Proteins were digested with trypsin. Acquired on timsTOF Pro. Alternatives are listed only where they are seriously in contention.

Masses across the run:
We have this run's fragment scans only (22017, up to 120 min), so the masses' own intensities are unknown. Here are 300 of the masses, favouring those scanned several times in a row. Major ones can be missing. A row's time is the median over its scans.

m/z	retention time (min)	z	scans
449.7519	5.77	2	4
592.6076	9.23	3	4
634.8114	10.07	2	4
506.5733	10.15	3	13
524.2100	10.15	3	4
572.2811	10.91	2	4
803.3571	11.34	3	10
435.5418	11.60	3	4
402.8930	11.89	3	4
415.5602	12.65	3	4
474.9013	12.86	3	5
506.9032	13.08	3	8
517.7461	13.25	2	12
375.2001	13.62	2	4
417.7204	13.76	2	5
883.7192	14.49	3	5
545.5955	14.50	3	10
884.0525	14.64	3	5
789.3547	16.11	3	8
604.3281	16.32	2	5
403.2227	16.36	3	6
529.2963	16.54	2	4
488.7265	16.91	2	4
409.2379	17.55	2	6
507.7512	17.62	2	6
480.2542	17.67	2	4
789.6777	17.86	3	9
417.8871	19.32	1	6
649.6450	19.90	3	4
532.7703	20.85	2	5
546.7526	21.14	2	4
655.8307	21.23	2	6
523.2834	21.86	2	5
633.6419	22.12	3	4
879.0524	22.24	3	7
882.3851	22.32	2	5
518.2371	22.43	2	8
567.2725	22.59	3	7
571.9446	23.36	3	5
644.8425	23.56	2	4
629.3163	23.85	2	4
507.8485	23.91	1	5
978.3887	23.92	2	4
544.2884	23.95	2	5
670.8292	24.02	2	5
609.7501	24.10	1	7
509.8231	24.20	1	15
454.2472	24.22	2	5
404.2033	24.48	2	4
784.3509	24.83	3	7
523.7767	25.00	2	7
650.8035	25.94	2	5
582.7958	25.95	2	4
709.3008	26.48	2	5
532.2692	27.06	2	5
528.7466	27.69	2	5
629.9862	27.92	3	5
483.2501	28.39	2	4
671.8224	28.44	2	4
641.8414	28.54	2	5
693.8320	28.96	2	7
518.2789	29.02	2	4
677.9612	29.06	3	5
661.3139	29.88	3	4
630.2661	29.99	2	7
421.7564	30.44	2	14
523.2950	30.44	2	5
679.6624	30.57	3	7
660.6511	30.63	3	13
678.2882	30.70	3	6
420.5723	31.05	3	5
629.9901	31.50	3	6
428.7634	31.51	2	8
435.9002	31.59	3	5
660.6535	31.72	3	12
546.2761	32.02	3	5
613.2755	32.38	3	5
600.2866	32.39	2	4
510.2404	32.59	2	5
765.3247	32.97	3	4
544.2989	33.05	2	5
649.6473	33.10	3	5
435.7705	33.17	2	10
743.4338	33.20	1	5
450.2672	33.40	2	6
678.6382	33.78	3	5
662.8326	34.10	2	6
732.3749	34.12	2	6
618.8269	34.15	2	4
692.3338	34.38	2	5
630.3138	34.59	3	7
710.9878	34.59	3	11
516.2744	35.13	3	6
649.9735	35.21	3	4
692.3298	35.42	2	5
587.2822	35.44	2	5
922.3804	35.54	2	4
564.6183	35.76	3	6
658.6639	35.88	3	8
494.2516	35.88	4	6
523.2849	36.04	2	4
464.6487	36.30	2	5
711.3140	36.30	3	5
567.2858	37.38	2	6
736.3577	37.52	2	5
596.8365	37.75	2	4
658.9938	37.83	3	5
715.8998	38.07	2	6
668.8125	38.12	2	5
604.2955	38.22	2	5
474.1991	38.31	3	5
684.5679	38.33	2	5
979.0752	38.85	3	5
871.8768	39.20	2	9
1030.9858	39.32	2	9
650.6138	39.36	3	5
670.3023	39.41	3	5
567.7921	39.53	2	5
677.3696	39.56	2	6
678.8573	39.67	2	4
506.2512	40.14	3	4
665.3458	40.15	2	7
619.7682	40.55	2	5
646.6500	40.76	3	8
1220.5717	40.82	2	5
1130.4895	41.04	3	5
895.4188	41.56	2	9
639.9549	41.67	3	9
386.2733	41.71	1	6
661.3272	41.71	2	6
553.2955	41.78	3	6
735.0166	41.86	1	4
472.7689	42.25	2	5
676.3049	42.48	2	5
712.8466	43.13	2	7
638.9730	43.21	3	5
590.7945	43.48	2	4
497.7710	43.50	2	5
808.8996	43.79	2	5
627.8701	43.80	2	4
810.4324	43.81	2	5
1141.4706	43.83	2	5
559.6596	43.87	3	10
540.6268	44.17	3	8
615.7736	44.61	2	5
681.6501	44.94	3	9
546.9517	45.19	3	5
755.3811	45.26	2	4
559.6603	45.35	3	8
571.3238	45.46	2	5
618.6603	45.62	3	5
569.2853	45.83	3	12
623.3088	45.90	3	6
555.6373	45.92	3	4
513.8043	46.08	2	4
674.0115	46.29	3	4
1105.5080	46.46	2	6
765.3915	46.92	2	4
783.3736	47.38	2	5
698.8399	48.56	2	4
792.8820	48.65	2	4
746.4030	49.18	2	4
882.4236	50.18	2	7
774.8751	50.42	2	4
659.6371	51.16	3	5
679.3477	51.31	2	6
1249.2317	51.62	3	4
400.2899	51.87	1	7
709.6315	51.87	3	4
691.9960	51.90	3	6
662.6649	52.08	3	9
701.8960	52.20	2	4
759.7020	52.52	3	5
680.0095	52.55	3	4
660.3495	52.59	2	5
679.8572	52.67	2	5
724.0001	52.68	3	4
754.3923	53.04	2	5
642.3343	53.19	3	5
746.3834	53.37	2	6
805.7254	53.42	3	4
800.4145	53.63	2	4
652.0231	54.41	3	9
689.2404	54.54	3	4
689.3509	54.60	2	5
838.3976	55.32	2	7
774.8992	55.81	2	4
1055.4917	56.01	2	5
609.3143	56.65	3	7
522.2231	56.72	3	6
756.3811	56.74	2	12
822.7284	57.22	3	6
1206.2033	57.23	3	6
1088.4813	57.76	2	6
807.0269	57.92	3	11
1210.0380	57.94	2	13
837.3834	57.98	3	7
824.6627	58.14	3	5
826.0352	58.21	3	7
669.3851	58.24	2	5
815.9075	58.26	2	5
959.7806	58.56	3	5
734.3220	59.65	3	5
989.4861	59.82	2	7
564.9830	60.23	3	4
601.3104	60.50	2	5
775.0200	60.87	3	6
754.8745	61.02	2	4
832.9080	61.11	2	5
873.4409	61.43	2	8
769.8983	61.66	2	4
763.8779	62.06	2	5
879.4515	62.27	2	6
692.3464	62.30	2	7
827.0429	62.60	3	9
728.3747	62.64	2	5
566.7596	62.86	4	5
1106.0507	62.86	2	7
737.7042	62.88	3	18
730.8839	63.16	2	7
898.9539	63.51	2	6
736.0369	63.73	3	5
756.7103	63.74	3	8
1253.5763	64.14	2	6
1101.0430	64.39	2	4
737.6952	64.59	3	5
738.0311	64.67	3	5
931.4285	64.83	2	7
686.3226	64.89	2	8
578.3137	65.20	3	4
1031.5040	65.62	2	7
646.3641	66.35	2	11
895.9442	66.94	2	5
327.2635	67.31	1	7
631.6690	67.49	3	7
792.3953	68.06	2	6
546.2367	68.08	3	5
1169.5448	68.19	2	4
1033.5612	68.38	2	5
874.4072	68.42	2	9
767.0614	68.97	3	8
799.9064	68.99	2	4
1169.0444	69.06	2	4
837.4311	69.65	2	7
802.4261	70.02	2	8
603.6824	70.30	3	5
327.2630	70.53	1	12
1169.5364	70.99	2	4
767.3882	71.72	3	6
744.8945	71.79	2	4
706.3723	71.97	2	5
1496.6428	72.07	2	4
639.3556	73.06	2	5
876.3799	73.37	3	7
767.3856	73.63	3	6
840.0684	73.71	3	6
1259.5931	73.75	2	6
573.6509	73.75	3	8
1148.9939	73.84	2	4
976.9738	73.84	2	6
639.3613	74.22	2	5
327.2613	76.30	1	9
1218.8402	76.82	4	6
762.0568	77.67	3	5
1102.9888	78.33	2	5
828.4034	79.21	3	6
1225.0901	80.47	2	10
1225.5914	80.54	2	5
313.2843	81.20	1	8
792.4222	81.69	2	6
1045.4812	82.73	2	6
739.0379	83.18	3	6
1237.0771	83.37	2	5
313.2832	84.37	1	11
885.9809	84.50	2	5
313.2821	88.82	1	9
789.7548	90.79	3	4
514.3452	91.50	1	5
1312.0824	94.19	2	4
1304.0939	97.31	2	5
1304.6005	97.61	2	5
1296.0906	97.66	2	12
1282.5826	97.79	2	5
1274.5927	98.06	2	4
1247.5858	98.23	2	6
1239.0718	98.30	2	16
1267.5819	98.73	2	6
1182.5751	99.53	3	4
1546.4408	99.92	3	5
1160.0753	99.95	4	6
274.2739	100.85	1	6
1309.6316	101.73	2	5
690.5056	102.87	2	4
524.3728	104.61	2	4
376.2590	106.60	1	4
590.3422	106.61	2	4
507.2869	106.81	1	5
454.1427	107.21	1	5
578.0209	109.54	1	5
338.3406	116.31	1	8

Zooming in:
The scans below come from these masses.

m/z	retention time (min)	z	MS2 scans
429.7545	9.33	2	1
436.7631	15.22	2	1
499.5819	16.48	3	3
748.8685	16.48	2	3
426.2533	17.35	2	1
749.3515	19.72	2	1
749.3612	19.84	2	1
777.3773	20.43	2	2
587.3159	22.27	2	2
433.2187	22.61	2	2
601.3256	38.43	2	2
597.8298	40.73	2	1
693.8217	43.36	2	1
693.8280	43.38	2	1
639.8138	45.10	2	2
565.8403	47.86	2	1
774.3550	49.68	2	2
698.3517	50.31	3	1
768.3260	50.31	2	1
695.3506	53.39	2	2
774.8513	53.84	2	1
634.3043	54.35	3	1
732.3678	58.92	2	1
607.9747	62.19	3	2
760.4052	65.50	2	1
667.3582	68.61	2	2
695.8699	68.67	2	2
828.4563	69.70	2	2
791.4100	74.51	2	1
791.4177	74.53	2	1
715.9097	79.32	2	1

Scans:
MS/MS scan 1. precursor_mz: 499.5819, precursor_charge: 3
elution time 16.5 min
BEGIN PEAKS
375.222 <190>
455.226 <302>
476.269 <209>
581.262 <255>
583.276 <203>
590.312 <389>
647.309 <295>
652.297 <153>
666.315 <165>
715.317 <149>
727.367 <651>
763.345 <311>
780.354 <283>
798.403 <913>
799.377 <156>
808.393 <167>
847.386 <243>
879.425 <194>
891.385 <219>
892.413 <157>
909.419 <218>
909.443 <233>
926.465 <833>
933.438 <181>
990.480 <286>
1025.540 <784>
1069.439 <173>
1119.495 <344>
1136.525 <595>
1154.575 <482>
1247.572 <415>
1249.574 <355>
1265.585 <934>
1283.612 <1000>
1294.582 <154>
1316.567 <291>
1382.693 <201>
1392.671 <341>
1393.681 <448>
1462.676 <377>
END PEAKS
Annotation: 375.222 = y3 +IDK, 476.269 = y4 +T, 590.312 = y5 +N, 727.367 = y6 +H, 798.403 = y7 +A, 926.465 = y8 +Q, 1025.540 = y9 +V, 1154.575 = y10 +E, 1283.612 = y11 +E, 1382.693 = y12 +V, 909.443 = y8-NH3, 455.226 = y8-NH3²⁺
Interpretation: NVEEVQAHNTIDK
Confidence: 0.99

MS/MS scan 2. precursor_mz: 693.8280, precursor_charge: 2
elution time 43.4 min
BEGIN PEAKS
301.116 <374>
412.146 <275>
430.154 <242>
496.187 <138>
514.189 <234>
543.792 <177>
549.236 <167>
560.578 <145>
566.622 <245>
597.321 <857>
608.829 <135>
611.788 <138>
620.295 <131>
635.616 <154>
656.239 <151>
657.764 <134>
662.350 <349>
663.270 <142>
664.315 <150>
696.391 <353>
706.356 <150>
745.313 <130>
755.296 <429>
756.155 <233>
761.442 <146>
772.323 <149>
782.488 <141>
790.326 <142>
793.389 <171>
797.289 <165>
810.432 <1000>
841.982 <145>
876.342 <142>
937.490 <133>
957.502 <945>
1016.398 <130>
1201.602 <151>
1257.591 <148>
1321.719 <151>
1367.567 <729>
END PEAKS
Annotation: 597.321 = y5, 696.391 = y6 +V, 810.432 = y7 +N, 957.502 = y8 +F, 1257.591 = y11 +GDQ, 430.154 = b4, 790.326 = b7 +FNV, 793.389 = y7-NH3, 620.295 = y11-H2O²⁺, 412.146 = b4-H2O, 772.323 = b7-H2O
Interpretation: EGDQFNVSYTVK
Confidence: 0.90

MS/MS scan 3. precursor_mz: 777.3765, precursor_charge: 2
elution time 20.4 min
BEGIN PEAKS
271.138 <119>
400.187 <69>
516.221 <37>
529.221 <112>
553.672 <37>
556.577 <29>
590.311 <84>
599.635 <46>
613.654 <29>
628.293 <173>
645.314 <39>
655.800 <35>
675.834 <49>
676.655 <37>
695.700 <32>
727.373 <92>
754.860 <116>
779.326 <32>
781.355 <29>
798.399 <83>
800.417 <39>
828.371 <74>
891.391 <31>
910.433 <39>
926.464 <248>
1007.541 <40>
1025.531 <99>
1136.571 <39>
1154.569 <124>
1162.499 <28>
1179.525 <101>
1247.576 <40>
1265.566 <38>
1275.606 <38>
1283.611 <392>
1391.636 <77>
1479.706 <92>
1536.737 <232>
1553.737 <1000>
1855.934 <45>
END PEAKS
Against scan 1, the neutral mass is about 57.01 Da heavier. The peaks in common include that scan's y5, y6, y7, y8, y9, y10 and y11.
Annotation: 590.311 = y5, 727.373 = y6 +H, 798.399 = y7 +A, 926.464 = y8 +Q, 1025.531 = y9 +V, 1154.569 = y10 +E, 1283.611 = y11 +E, 271.138 = b2 +[+57.0215]-NV, 400.187 = b3 +E, 529.221 = b4 +E, 628.293 = b5 +V, 1179.525 = b10, 1136.571 = y10-H2O, 1162.499 = b10-NH3, 1275.606 = b11-NH3, 1553.737 = parent
Interpretation: [+57.0215]-NVEEVQAHNTIDK
Confidence: 0.70

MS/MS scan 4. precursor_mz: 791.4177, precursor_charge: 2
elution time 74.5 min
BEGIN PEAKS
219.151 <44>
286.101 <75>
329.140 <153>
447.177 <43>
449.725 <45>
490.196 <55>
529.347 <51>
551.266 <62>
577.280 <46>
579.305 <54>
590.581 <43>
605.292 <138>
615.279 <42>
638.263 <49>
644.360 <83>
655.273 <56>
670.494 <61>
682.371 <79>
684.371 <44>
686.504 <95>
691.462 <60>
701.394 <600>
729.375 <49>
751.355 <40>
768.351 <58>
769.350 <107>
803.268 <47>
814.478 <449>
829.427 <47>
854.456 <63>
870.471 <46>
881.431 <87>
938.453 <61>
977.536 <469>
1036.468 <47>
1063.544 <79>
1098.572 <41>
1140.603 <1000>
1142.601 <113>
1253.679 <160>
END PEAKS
Annotation: 529.347 = y4, 644.360 = y5 +D, 701.394 = y6 +G, 814.478 = y7 +I, 977.536 = y8 +Y, 1140.603 = y9 +Y, 1253.679 = y10 +I, 329.140 = b3 +AEQ, 605.292 = b5 +IY, 768.351 = b6 +Y, 881.431 = b7 +I, 938.453 = b8 +G, 684.371 = y6-NH3, 682.371 = y11-H2O²⁺, 1036.468 = b9-NH3
Interpretation: AEQIYYIGDLIQR
Confidence: 0.99

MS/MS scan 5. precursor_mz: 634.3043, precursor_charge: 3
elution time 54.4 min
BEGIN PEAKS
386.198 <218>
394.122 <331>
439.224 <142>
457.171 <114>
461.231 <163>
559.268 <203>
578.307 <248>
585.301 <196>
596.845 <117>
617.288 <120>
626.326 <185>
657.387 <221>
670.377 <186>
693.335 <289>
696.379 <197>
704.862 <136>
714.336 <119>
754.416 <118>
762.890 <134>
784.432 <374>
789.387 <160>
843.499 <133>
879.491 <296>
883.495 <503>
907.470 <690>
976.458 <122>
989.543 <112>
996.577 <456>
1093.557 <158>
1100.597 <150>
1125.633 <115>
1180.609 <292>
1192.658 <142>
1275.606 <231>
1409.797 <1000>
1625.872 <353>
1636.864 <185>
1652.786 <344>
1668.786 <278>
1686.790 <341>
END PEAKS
Annotation: 578.307 = y5, 693.335 = y6 +D, 907.470 = y8 +TL, 1093.557 = y10 +SV, 1180.609 = y11 +S, 704.862 = y13²⁺ +DL, 1686.790 = y15 +DY, 789.387 = y7-NH3, 1668.786 = y15-H2O, 394.122 = int DYD
Interpretation: DVDYDLSSVTLDSDTKK
Confidence: 0.90

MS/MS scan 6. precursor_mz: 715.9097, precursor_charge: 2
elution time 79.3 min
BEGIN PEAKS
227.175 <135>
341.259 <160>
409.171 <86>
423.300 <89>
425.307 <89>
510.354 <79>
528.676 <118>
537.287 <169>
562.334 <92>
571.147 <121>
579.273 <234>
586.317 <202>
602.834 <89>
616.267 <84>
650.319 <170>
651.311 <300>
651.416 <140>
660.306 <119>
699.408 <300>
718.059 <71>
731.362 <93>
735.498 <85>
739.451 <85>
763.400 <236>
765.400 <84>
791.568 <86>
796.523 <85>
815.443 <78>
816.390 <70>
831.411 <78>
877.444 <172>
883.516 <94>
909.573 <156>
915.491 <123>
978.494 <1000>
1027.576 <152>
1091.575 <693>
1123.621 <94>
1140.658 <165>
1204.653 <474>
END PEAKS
Annotation: 409.171 = y3 +M[+15.9949]DK, 579.273 = y5 +GL, 650.319 = y6 +A, 763.400 = y7 +I, 877.444 = y8 +N, 978.494 = y9 +T, 1091.575 = y10 +L, 1204.653 = y11 +L, 602.834 = y11²⁺, 227.175 = b2 +LI, 909.573 = b9, 586.317 = y6-CH4SO, 1027.576 = y10-CH4SO, 537.287 = y10-H2O²⁺, 1140.658 = y11-CH4SO, 651.416 = b6-NH3
Interpretation: LILLTNIAGLM[+15.9949]DK
Confidence: 0.99

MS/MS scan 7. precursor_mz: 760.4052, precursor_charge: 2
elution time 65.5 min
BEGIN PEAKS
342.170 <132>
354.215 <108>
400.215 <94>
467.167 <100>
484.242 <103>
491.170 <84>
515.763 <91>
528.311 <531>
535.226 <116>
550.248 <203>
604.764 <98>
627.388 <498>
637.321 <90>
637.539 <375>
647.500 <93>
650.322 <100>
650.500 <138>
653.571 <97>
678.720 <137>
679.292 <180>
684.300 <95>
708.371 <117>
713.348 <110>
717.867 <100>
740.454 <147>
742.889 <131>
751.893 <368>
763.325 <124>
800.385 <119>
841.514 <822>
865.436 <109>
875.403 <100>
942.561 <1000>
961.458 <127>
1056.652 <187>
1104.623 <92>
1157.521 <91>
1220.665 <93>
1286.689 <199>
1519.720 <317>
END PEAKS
Annotation: nothing assigned
Interpretation: unidentified

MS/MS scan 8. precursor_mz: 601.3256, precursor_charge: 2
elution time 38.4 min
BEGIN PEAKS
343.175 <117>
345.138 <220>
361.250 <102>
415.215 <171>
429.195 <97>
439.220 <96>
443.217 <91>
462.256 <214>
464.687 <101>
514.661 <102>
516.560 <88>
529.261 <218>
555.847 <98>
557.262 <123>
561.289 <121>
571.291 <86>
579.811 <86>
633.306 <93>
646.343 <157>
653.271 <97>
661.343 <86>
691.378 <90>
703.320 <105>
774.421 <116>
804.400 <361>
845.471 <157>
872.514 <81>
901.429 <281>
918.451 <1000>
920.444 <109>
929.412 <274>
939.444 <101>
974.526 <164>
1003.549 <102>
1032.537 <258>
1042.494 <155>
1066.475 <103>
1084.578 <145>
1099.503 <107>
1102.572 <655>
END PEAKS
Annotation: 462.256 = y4, 804.400 = y7 +DQV, 918.451 = y8 +N, 1102.572 = y10 +AI, 901.429 = y8-NH3, 1084.578 = y10-H2O
Interpretation: VAINDQVLSDK
Confidence: 0.90

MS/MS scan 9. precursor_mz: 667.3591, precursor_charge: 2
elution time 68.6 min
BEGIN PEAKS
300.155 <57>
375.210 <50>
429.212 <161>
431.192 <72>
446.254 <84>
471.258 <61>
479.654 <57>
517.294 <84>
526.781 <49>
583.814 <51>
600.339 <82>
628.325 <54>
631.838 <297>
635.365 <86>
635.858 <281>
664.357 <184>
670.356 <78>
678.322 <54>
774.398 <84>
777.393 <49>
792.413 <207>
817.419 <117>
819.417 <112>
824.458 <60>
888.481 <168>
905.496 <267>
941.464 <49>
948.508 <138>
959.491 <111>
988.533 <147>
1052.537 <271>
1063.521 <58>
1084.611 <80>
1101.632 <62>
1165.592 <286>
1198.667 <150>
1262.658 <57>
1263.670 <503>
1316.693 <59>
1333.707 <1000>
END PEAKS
Annotation: 446.254 = y4, 517.294 = y5 +A, 664.357 = y6 +F, 792.413 = y7 +Q, 905.496 = y8 +L, 1052.537 = y9 +M[+15.9949], 526.781 = y9²⁺, 1262.658 = y11 +PL, 631.838 = y11²⁺, 429.212 = b4, 670.356 = b6 +LQ, 817.419 = b7 +F, 959.491 = b9 +AA, 774.398 = y7-H2O, 888.481 = y8-NH3, 988.533 = y9-CH4SO, 1198.667 = y11-CH4SO, 824.458 = b8-CH4SO, 941.464 = b9-H2O, 1333.707 = parent, 471.258 = int PLM[+15.9949]L
Interpretation: APLM[+15.9949]LQFAALDK
Confidence: 0.99

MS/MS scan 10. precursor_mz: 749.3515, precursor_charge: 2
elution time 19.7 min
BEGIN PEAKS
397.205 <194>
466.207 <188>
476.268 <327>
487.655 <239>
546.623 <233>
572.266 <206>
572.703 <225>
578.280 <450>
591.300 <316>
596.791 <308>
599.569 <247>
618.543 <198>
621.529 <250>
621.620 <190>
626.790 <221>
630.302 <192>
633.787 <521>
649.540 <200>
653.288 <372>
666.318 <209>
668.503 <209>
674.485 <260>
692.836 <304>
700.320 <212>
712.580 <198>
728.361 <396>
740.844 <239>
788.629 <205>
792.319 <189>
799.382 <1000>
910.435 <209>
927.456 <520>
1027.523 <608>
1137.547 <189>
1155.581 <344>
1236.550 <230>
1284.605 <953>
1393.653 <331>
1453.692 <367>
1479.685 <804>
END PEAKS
Relative to scan 1, the neutral mass is about 0.96 Da heavier. Recurring here: that scan's y4. Shifted by that mass: scan 1's y7 to 799.382, y11 to 1284.605.
Annotation: 476.268 = y4, 591.300 = y5 +N[+0.9840], 728.361 = y6 +H, 799.382 = y7 +A, 927.456 = y8 +Q, 1155.581 = y10 +EV, 578.280 = y10²⁺, 1284.605 = y11 +E, 910.435 = y8-NH3, 1137.547 = y10-H2O, 740.844 = parent-NH3²⁺
Interpretation: NVEEVQAHN[+0.9840]TIDK
Confidence: 0.95

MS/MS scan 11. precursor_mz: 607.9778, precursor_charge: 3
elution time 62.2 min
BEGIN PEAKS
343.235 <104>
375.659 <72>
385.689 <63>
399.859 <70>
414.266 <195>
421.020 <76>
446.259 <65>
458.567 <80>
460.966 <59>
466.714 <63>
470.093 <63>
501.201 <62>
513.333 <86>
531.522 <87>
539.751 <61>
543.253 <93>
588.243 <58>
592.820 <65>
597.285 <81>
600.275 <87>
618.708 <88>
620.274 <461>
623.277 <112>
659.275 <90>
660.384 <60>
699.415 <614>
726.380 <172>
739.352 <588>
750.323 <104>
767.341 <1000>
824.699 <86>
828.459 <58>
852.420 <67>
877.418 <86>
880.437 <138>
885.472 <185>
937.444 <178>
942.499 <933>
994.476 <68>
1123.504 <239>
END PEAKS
Annotation: 343.235 = y3 +PVK, 414.266 = y4 +A, 513.333 = y5 +V, 699.415 = y6 +W, 828.459 = y7 +E, 885.472 = y8 +G, 942.499 = y9 +G, 620.274 = b5, 767.341 = b6 +F, 880.437 = b7 +I, 937.444 = b8 +G, 994.476 = b9 +G, 1123.504 = b10 +E, 592.820 = y11-H2O²⁺, 750.323 = b6-NH3, 375.659 = b6-NH3²⁺, 739.352 = a6
Interpretation: ERYGNFIGGEWVAPVK
Confidence: 0.99

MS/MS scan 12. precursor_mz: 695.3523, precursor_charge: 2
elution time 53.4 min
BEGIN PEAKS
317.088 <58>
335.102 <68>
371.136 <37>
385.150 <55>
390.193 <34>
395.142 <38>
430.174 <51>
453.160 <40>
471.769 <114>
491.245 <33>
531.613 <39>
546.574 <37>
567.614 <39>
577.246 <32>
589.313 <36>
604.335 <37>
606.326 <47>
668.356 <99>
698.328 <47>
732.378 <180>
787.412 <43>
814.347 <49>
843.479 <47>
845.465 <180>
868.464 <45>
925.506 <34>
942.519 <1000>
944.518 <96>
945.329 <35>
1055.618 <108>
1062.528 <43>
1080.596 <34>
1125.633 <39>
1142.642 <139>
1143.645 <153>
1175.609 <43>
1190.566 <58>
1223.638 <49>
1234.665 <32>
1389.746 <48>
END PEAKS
Annotation: 390.193 = y3 +DQK, 491.245 = y4 +T, 604.335 = y5 +L, 732.378 = y7 +GA, 845.465 = y8 +I, 942.519 = y9 +P, 471.769 = y9²⁺, 1055.618 = y10 +L, 1142.642 = y11 +S, 335.102 = b3 +SC[+57.0215]S, 925.506 = y9-NH3, 1125.633 = y11-NH3, 317.088 = b3-H2O, 430.174 = b4-H2O, 1143.645 = y11+i
Interpretation: SC[+57.0215]SLPIGALTDQK
Confidence: 0.99

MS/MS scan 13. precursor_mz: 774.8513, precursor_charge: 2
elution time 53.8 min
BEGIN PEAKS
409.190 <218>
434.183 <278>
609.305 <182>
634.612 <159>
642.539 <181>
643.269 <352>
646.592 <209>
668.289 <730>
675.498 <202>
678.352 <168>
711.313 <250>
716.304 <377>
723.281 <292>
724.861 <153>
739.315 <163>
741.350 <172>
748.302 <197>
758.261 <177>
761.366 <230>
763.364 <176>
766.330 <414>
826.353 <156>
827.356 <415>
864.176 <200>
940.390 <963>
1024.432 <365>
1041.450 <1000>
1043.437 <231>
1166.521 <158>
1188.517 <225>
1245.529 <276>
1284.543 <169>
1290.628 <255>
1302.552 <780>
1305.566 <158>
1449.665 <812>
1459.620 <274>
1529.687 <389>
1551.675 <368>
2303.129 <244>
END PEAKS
Annotation: 434.183 = y4, 668.289 = y6 +SF, 739.315 = y7 +A, 826.353 = y8 +S, 940.390 = y9 +N, 1041.450 = y10 +T, 1188.517 = y11 +F, 1245.529 = y12 +G, 1302.552 = y13 +G, 609.305 = b6, 1024.432 = y10-NH3, 1284.543 = y13-H2O, 643.269 = y13-NH3²⁺, 716.304 = y14-H2O²⁺, 766.330 = parent-NH3²⁺
Interpretation: VFGGFTNSASFN[+0.9840]GDK
Confidence: 0.95

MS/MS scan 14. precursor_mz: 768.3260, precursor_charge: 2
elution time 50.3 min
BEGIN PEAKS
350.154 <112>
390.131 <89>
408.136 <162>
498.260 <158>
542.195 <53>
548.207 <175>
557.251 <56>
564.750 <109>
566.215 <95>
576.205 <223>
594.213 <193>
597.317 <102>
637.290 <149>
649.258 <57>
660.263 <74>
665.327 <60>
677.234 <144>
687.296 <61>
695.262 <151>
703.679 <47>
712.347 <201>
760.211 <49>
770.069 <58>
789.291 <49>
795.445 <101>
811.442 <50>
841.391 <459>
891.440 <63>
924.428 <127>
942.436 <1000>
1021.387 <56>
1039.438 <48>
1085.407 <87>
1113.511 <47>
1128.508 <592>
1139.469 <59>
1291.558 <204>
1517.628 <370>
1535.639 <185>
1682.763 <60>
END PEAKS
Annotation: 498.260 = y4, 597.317 = y5 +V, 712.347 = y6 +D, 841.391 = y7 +E, 942.436 = y8 +T, 1128.508 = y9 +W, 564.750 = y9²⁺, 1291.558 = y10 +Y, 408.136 = b3 +EDY, 594.213 = b4 +W, 695.262 = b5 +T, 1139.469 = b9, 924.428 = y8-H2O, 637.290 = y10-H2O²⁺, 390.131 = b3-H2O, 576.205 = b4-H2O, 1535.639 = parent
Interpretation: EDYWTEDVTYSK
Confidence: 0.99

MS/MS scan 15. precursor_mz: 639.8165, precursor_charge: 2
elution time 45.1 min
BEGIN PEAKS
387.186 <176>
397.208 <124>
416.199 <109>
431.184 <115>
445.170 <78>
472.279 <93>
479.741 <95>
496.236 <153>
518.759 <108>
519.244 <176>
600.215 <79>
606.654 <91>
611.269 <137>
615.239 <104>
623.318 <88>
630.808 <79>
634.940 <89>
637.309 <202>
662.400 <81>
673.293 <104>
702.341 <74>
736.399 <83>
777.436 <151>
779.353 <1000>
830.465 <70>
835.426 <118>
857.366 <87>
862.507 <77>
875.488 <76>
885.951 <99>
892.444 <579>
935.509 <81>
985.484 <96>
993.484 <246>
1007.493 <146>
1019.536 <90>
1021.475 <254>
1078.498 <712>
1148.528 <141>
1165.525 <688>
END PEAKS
Annotation: 496.236 = y4, 611.269 = y5 +D, 779.353 = y7 +PA, 892.444 = y8 +L, 1021.475 = y9 +E, 1078.498 = y10 +G, 1165.525 = y11 +S, 387.186 = b4, 630.808 = parent-H2O²⁺, 397.208 = int GELP
Interpretation: ISGELPADFSDK
Confidence: 0.99

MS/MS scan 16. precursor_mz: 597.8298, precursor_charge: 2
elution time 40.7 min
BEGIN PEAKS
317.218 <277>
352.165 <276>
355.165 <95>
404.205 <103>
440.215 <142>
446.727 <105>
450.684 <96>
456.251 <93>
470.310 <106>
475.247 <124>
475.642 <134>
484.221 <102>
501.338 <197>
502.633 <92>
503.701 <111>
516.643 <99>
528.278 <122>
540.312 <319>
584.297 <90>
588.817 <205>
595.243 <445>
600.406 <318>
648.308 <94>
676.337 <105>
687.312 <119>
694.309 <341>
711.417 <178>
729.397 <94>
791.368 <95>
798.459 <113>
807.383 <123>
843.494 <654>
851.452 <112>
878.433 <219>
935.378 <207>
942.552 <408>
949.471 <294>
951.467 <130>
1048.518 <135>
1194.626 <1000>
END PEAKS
Annotation: 317.218 = y3 +AVK, 501.338 = y5 +LA, 600.406 = y6 +V, 843.494 = y8 +DQ, 942.552 = y9 +V, 540.312 = y10²⁺ +H, 352.165 = b3 +DHV, 595.243 = b5 +DQ, 694.309 = b6 +V, 404.205 = b7²⁺ +L, 878.433 = b8 +A, 949.471 = b9 +A, 475.247 = b9²⁺, 588.817 = parent-H2O²⁺
Interpretation: DHVDQVLAAVK
Confidence: 0.99

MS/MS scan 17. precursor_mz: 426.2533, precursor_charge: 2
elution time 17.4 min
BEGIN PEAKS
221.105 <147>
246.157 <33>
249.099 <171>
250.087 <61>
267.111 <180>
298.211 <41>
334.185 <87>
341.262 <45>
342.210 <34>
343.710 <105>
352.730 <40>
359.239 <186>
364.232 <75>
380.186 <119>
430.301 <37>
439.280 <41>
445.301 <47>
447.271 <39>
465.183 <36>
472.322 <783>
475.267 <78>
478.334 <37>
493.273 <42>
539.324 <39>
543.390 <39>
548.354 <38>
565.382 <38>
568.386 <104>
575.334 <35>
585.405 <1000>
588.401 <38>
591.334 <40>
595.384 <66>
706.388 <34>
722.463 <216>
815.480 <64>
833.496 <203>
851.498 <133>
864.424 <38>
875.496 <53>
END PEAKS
Annotation: nothing assigned
Interpretation: not identified

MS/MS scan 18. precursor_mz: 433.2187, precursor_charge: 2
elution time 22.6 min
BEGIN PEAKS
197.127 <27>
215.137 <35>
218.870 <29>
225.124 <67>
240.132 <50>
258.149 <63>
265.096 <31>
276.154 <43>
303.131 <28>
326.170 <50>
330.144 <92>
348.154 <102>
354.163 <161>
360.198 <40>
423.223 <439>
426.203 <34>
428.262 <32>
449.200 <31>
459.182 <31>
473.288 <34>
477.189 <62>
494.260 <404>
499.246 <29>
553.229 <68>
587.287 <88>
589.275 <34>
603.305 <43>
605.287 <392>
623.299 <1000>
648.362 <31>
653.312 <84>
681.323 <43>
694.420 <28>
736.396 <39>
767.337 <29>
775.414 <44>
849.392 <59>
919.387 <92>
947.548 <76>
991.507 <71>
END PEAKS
Annotation: 276.154 = y2 +EK, 423.223 = y3 +F, 494.260 = y4 +A, 623.299 = y5 +E, 736.396 = y6 +I, 258.149 = y2-H2O, 605.287 = y5-H2O, 225.124 = b2-H2O, 354.163 = b3-H2O, 215.137 = a2, 330.144 = int EAF-H2O, 348.154 = int EAF
Interpretation: EIEAFEK
Confidence: 0.99

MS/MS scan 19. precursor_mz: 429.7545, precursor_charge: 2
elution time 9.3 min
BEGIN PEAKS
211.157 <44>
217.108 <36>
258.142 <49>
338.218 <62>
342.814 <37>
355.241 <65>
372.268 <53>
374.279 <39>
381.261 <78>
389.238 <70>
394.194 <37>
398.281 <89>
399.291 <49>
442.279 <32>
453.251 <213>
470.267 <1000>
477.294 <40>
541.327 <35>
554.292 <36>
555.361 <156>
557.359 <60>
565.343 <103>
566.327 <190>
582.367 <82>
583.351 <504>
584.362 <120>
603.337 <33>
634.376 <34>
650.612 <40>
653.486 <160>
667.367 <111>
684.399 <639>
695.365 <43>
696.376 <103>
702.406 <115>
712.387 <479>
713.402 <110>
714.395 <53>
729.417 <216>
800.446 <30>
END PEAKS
Annotation: 389.238 = y3 +LEK, 603.337 = y5 +VD, 702.406 = y6 +V, 355.241 = b3 +RVV, 470.267 = b4 +D, 583.351 = b5 +L, 712.387 = b6 +E, 258.142 = y2-H2O, 684.399 = y6-H2O, 338.218 = b3-NH3, 453.251 = b4-NH3, 565.343 = b5-H2O, 566.327 = b5-NH3, 695.365 = b6-NH3
Interpretation: RVVDLEK
Confidence: 0.98

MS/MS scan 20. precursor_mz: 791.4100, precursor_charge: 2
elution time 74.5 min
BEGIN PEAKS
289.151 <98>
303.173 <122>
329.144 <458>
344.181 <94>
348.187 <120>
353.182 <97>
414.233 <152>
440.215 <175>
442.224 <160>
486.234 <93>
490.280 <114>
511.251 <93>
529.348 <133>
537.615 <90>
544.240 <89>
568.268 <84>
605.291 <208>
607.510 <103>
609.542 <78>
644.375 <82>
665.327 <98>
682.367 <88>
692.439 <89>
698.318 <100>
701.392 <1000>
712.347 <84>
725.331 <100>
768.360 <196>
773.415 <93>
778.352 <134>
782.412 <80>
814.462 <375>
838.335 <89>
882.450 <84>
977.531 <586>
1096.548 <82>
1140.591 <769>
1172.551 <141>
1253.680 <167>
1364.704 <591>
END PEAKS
The same precursor as scan 4 and at about the same time. Shared peaks include scan 4's b6, y4, y5, y6, y7, y8, y9 and y10.
Annotation: 303.173 = y2 +QR, 529.348 = y4 +LI, 644.375 = y5 +D, 701.392 = y6 +G, 814.462 = y7 +I, 977.531 = y8 +Y, 1140.591 = y9 +Y, 1253.680 = y10 +I, 329.144 = b3 +AEQ, 442.224 = b4 +I, 605.291 = b5 +Y, 768.360 = b6 +Y, 1364.704 = y11-NH3, 682.367 = y11-H2O²⁺, 414.233 = a4, 782.412 = parent-H2O²⁺, 440.215 = int IYY
Interpretation: AEQIYYIGDLIQR
Confidence: 0.99

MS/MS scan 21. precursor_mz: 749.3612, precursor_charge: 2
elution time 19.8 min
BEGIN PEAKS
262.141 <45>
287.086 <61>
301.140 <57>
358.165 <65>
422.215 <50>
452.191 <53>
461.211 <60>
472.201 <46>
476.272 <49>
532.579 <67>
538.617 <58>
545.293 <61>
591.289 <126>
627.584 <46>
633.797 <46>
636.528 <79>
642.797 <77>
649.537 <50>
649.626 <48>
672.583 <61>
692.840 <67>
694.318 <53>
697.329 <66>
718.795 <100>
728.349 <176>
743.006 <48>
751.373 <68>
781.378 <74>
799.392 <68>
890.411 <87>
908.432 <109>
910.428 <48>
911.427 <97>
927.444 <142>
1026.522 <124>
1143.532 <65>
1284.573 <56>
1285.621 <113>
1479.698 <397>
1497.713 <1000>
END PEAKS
The same precursor as scan 10 and at about the same time. Shared peaks include scan 10's y4, y5, y6, y7 and y8.
Annotation: 262.141 = y2 +DK, 476.272 = y4 +TI, 591.289 = y5 +N[+0.9840], 728.349 = y6 +H, 799.392 = y7 +A, 927.444 = y8 +Q, 1026.522 = y9 +V, 642.797 = y11²⁺ +EE, 472.201 = b4, 781.378 = y7-H2O, 910.428 = y8-NH3, 633.797 = y11-H2O²⁺, 890.411 = b8-NH3, 1497.713 = parent
Interpretation: NVEEVQAHN[+0.9840]TIDK
Confidence: 0.98

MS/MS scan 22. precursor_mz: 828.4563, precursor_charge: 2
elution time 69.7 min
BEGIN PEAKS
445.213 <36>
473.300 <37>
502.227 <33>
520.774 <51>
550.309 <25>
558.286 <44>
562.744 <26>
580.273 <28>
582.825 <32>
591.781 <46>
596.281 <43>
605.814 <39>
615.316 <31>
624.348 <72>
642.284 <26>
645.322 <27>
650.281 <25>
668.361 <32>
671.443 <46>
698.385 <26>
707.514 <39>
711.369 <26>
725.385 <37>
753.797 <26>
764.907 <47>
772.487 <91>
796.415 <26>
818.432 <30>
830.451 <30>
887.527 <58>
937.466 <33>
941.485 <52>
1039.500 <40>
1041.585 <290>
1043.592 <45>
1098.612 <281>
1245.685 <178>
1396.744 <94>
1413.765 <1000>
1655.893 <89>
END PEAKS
Annotation: nothing assigned
Interpretation: no peptide assigned

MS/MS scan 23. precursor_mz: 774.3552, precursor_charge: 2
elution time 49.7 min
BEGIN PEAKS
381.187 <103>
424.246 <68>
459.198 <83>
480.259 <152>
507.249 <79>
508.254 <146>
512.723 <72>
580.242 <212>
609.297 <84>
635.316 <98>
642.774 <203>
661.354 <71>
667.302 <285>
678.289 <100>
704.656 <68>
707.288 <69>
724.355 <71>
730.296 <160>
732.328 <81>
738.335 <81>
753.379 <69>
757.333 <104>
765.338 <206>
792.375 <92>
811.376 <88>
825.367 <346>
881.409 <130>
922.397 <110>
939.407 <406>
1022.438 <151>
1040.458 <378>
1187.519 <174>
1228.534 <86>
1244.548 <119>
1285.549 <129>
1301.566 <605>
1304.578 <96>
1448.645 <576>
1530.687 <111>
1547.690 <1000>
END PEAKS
Compared with scan 13, the neutral mass is about 0.99 Da lighter. Recurring here: that scan's b6. Moved by the same mass: scan 13's y6 to 667.302, y7 to 738.335, y8 to 825.367, y9 to 939.407, y10 to 1040.458.
Annotation: 667.302 = y6, 738.335 = y7 +A, 825.367 = y8 +S, 939.407 = y9 +N, 1040.458 = y10 +T, 1187.519 = y11 +F, 1244.548 = y12 +G, 1301.566 = y13 +G, 1448.645 = y14 +F, 508.254 = b5, 609.297 = b6 +T, 881.409 = b9 +NSA, 922.397 = y9-NH3, 1022.438 = y10-H2O, 642.774 = y13-NH3²⁺, 792.375 = b8-H2O, 480.259 = a5, 765.338 = parent-H2O²⁺
Interpretation: VFGGFTNSASFNGDK
Confidence: 0.99

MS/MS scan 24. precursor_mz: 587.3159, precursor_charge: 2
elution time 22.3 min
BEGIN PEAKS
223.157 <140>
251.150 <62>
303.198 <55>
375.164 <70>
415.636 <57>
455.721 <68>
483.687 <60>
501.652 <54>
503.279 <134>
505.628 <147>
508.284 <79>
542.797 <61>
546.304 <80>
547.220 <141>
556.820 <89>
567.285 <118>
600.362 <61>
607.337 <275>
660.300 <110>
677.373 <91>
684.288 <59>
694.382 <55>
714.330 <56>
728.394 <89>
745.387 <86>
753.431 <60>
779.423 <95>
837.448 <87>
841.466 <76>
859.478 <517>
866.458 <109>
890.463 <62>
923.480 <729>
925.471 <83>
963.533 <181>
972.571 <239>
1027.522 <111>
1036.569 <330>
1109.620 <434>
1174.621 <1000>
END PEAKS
Annotation: 567.285 = y5, 779.423 = y7 +LV, 866.458 = y8 +S, 923.480 = y9 +G, 1036.569 = y10 +I, 251.150 = b2 +HI, 508.284 = b5 +GSL, 694.382 = b7 +VS, 1027.522 = b10 +SM[+15.9949]V, 503.279 = y5-CH4SO, 859.478 = y9-CH4SO, 972.571 = y10-CH4SO, 455.721 = b9-H2O²⁺, 223.157 = a2
Interpretation: HIGSLVSSM[+15.9949]VK
Confidence: 0.99

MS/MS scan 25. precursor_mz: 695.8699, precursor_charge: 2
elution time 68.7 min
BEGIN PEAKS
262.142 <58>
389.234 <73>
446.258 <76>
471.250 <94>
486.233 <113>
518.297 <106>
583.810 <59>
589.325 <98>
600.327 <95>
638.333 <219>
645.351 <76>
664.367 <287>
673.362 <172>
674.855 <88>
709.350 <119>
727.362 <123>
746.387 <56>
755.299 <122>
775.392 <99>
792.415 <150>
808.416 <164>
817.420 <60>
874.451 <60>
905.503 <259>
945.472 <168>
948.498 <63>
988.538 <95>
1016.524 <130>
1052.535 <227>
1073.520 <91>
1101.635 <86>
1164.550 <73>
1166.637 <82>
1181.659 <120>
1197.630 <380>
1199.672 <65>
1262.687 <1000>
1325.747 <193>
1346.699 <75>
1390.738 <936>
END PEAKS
Compared with scan 9, this peptide measures about 57.02 Da heavier. The peaks in common include that scan's y4, y6, y7, y8 and y9. Shifted by that mass: scan 9's b4 to 486.233, b6 to 727.362, b7 to 874.451, b9 to 1016.524.
Annotation: 262.142 = y2 +DK, 446.258 = y4 +AL, 664.367 = y6 +FA, 792.415 = y7 +Q, 905.503 = y8 +L, 1052.535 = y9 +M[+15.9949], 1262.687 = y11 +PL, 486.233 = b4, 727.362 = b6 +LQ, 874.451 = b7 +F, 945.472 = b8 +A, 1016.524 = b9 +A, 775.392 = y7-NH3, 988.538 = y9-CH4SO, 1390.738 = parent, 746.387 = int PLM[+15.9949]LQF
Interpretation: [+57.0215]-APLM[+15.9949]LQFAALDK
Confidence: 0.85

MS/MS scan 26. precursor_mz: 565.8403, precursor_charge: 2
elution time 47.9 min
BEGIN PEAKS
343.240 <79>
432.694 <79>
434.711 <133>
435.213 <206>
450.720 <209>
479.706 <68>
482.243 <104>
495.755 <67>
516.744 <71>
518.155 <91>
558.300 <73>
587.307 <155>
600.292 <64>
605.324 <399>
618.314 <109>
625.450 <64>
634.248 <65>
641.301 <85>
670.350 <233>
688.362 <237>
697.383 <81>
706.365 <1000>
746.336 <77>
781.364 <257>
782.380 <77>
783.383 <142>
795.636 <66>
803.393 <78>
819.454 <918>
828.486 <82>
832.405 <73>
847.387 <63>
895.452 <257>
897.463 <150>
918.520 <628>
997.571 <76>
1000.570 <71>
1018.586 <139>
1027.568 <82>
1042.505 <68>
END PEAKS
Annotation: 435.213 = y5, 605.324 = y7 +GL, 706.365 = y8 +T, 819.454 = y9 +I, 918.520 = y10 +V, 587.307 = y7-H2O, 688.362 = y8-H2O, 1000.570 = y11-NH3
Interpretation: LVVITGLSGSGK
Confidence: 0.90

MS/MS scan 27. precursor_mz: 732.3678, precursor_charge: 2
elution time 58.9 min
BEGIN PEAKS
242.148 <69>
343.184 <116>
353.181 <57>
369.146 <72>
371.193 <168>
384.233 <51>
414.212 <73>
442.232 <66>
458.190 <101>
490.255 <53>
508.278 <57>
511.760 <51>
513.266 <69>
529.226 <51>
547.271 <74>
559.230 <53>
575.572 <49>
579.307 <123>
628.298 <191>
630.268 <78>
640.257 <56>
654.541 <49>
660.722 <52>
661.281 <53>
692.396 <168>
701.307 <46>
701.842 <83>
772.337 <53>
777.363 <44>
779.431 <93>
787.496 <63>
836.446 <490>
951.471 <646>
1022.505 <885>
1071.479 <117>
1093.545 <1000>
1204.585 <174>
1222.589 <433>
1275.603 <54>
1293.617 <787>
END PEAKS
Annotation: 508.278 = y4, 579.307 = y5 +A, 692.396 = y6 +L, 779.431 = y7 +S, 836.446 = y8 +G, 951.471 = y9 +D, 1022.505 = y10 +A, 511.760 = y10²⁺, 1093.545 = y11 +A, 547.271 = y11²⁺, 1222.589 = y12 +E, 1293.617 = y13 +A, 242.148 = b3 +AVA, 371.193 = b4 +E, 442.232 = b5 +A, 513.266 = b6 +A, 628.298 = b7 +D, 772.337 = b9 +GS, 1071.479 = b12 +LAD, 490.255 = y4-H2O, 1204.585 = y12-H2O, 1275.603 = y13-H2O, 353.181 = b4-H2O
Interpretation: AVAEAADGSLADFVK
Confidence: 0.99

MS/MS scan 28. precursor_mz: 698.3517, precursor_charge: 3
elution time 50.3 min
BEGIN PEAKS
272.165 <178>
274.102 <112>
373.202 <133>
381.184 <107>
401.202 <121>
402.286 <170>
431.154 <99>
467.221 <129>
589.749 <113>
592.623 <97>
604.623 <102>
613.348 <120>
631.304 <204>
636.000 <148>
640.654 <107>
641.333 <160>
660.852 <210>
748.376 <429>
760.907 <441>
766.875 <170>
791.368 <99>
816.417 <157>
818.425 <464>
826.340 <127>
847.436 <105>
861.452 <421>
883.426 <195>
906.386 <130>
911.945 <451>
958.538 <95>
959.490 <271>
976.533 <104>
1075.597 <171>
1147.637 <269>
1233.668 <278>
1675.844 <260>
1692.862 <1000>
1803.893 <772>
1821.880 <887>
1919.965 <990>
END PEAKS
Annotation: 402.286 = y3 +RKV, 748.376 = y6 +C[+57.0215]AD, 861.452 = y7 +L, 1075.597 = y9 +TI, 1233.668 = y11 +SA, 660.852 = y12²⁺ +S, 760.907 = y14²⁺ +TV, 818.425 = y15²⁺ +D, 1692.862 = y16 +G, 1821.880 = y17 +E, 272.165 = b3 +ATV, 401.202 = b4 +E, 1675.844 = y16-NH3, 1803.893 = y17-H2O, 274.102 = int GDT
Interpretation: ATVEGDTVSSATILC[+57.0215]ADRKV
Confidence: 0.99

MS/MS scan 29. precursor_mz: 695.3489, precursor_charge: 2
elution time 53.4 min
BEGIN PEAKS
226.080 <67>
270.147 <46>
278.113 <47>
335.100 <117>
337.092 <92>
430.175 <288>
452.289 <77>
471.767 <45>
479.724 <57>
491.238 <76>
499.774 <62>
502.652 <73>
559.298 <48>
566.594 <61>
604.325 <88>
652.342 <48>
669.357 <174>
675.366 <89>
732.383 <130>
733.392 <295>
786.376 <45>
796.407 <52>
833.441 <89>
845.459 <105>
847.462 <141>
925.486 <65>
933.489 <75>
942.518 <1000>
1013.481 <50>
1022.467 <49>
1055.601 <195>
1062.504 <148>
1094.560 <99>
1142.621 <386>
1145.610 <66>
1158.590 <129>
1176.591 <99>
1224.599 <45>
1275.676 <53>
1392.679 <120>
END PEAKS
The same precursor as scan 12 and at about the same time. Recurring here: that scan's y4, y5, y7, y8, y9, y9²⁺, y10 and y11.
Annotation: 491.238 = y4, 604.325 = y5 +L, 675.366 = y6 +A, 732.383 = y7 +G, 845.459 = y8 +I, 942.518 = y9 +P, 471.767 = y9²⁺, 1055.601 = y10 +L, 1142.621 = y11 +S, 335.100 = b3 +SC[+57.0215]S, 786.376 = b8, 925.486 = y9-NH3, 430.175 = b4-H2O
Interpretation: SC[+57.0215]SLPIGALTDQK
Confidence: 0.99

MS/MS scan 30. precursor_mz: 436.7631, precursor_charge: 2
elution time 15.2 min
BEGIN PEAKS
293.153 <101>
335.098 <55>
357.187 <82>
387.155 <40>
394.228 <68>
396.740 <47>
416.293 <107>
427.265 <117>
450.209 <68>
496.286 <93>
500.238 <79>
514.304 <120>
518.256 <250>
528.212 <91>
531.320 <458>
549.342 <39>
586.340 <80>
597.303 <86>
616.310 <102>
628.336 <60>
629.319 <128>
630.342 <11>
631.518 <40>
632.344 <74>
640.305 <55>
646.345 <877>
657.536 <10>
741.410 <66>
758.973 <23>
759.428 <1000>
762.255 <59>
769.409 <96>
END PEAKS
Annotation: 416.293 = y3 +RLK, 531.320 = y4 +D, 646.345 = y5 +D, 759.428 = y6 +I, 514.304 = y4-NH3, 628.336 = y5-H2O, 629.319 = y5-NH3
Interpretation: IIDDRLK
Confidence: 0.80

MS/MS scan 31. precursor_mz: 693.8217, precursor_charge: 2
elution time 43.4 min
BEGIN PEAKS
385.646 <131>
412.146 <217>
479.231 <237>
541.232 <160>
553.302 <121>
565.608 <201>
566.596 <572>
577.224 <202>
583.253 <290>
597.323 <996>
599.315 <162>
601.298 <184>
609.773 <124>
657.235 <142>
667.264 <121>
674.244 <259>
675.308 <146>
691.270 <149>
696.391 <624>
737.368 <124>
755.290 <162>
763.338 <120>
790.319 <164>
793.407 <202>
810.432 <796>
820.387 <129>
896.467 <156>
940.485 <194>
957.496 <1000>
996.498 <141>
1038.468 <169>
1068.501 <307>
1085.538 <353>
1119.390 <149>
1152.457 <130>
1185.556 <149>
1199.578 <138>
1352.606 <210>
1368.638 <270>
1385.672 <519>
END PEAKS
The same precursor as scan 2 and at about the same time. Shared peaks include scan 2's y5, y6, y7 and y8.
Annotation: 597.323 = y5, 696.391 = y6 +V, 810.432 = y7 +N, 957.496 = y8 +F, 577.224 = b5, 691.270 = b6 +N, 793.407 = y7-NH3, 412.146 = b4-H2O, 674.244 = b6-NH3
Interpretation: EGDQFNVSYTVK
Confidence: 0.90

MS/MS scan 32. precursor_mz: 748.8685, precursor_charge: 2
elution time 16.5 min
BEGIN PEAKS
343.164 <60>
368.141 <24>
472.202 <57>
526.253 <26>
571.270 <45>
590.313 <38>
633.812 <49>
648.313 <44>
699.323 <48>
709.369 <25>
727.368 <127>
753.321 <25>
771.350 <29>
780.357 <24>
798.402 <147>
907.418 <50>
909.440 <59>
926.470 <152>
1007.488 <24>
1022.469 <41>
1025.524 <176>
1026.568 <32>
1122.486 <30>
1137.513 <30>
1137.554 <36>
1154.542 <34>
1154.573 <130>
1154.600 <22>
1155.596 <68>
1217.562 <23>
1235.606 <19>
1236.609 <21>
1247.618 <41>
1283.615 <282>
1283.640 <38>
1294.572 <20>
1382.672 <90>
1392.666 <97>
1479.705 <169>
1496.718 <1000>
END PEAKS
The same neutral mass as scan 1, in a different charge state and at about the same time. The peaks in common include scan 1's y5, y6, y7, y8, y9, y10, y11 and y12.
Annotation: 590.313 = y5, 727.368 = y6 +H, 798.402 = y7 +A, 926.470 = y8 +Q, 1025.524 = y9 +V, 1154.573 = y10 +E, 1283.615 = y11 +E, 1382.672 = y12 +V, 343.164 = b3 +NVE, 472.202 = b4 +E, 571.270 = b5 +V, 699.323 = b6 +Q, 907.418 = b8 +AH, 1235.606 = b11 +NTI, 709.369 = y6-H2O, 909.440 = y8-NH3, 1137.554 = y10-NH3, 633.812 = y11-NH3²⁺, 1217.562 = b11-H2O, 1496.718 = parent, 1236.609 = b11+i
Interpretation: NVEEVQAHNTIDK
Confidence: 0.99

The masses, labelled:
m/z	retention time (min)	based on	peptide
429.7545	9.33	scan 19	RVVDLEK
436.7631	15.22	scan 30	IIDDRLK (uncertain)
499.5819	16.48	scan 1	NVEEVQAHNTIDK
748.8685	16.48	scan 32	NVEEVQAHNTIDK
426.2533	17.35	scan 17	unassigned
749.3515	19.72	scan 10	NVEEVQAHN[+0.9840]TIDK
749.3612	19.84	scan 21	NVEEVQAHN[+0.9840]TIDK
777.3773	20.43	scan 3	[+57.0215]-NVEEVQAHNTIDK (uncertain)
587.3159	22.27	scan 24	HIGSLVSSM[+15.9949]VK
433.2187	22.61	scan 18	EIEAFEK
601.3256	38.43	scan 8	VAINDQVLSDK
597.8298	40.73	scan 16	DHVDQVLAAVK
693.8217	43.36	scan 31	EGDQFNVSYTVK
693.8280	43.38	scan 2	EGDQFNVSYTVK
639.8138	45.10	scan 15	ISGELPADFSDK
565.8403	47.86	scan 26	LVVITGLSGSGK
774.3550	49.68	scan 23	VFGGFTNSASFNGDK
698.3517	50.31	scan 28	ATVEGDTVSSATILC[+57.0215]ADRKV
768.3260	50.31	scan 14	EDYWTEDVTYSK
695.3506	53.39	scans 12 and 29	SC[+57.0215]SLPIGALTDQK
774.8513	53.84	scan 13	VFGGFTNSASFN[+0.9840]GDK
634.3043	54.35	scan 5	DVDYDLSSVTLDSDTKK
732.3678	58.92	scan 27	AVAEAADGSLADFVK
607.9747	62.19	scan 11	ERYGNFIGGEWVAPVK
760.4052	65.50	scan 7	unassigned
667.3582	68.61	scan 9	APLM[+15.9949]LQFAALDK
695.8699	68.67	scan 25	[+57.0215]-APLM[+15.9949]LQFAALDK
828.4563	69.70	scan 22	unassigned
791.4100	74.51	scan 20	AEQIYYIGDLIQR
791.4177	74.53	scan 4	AEQIYYIGDLIQR
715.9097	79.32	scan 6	LILLTNIAGLM[+15.9949]DK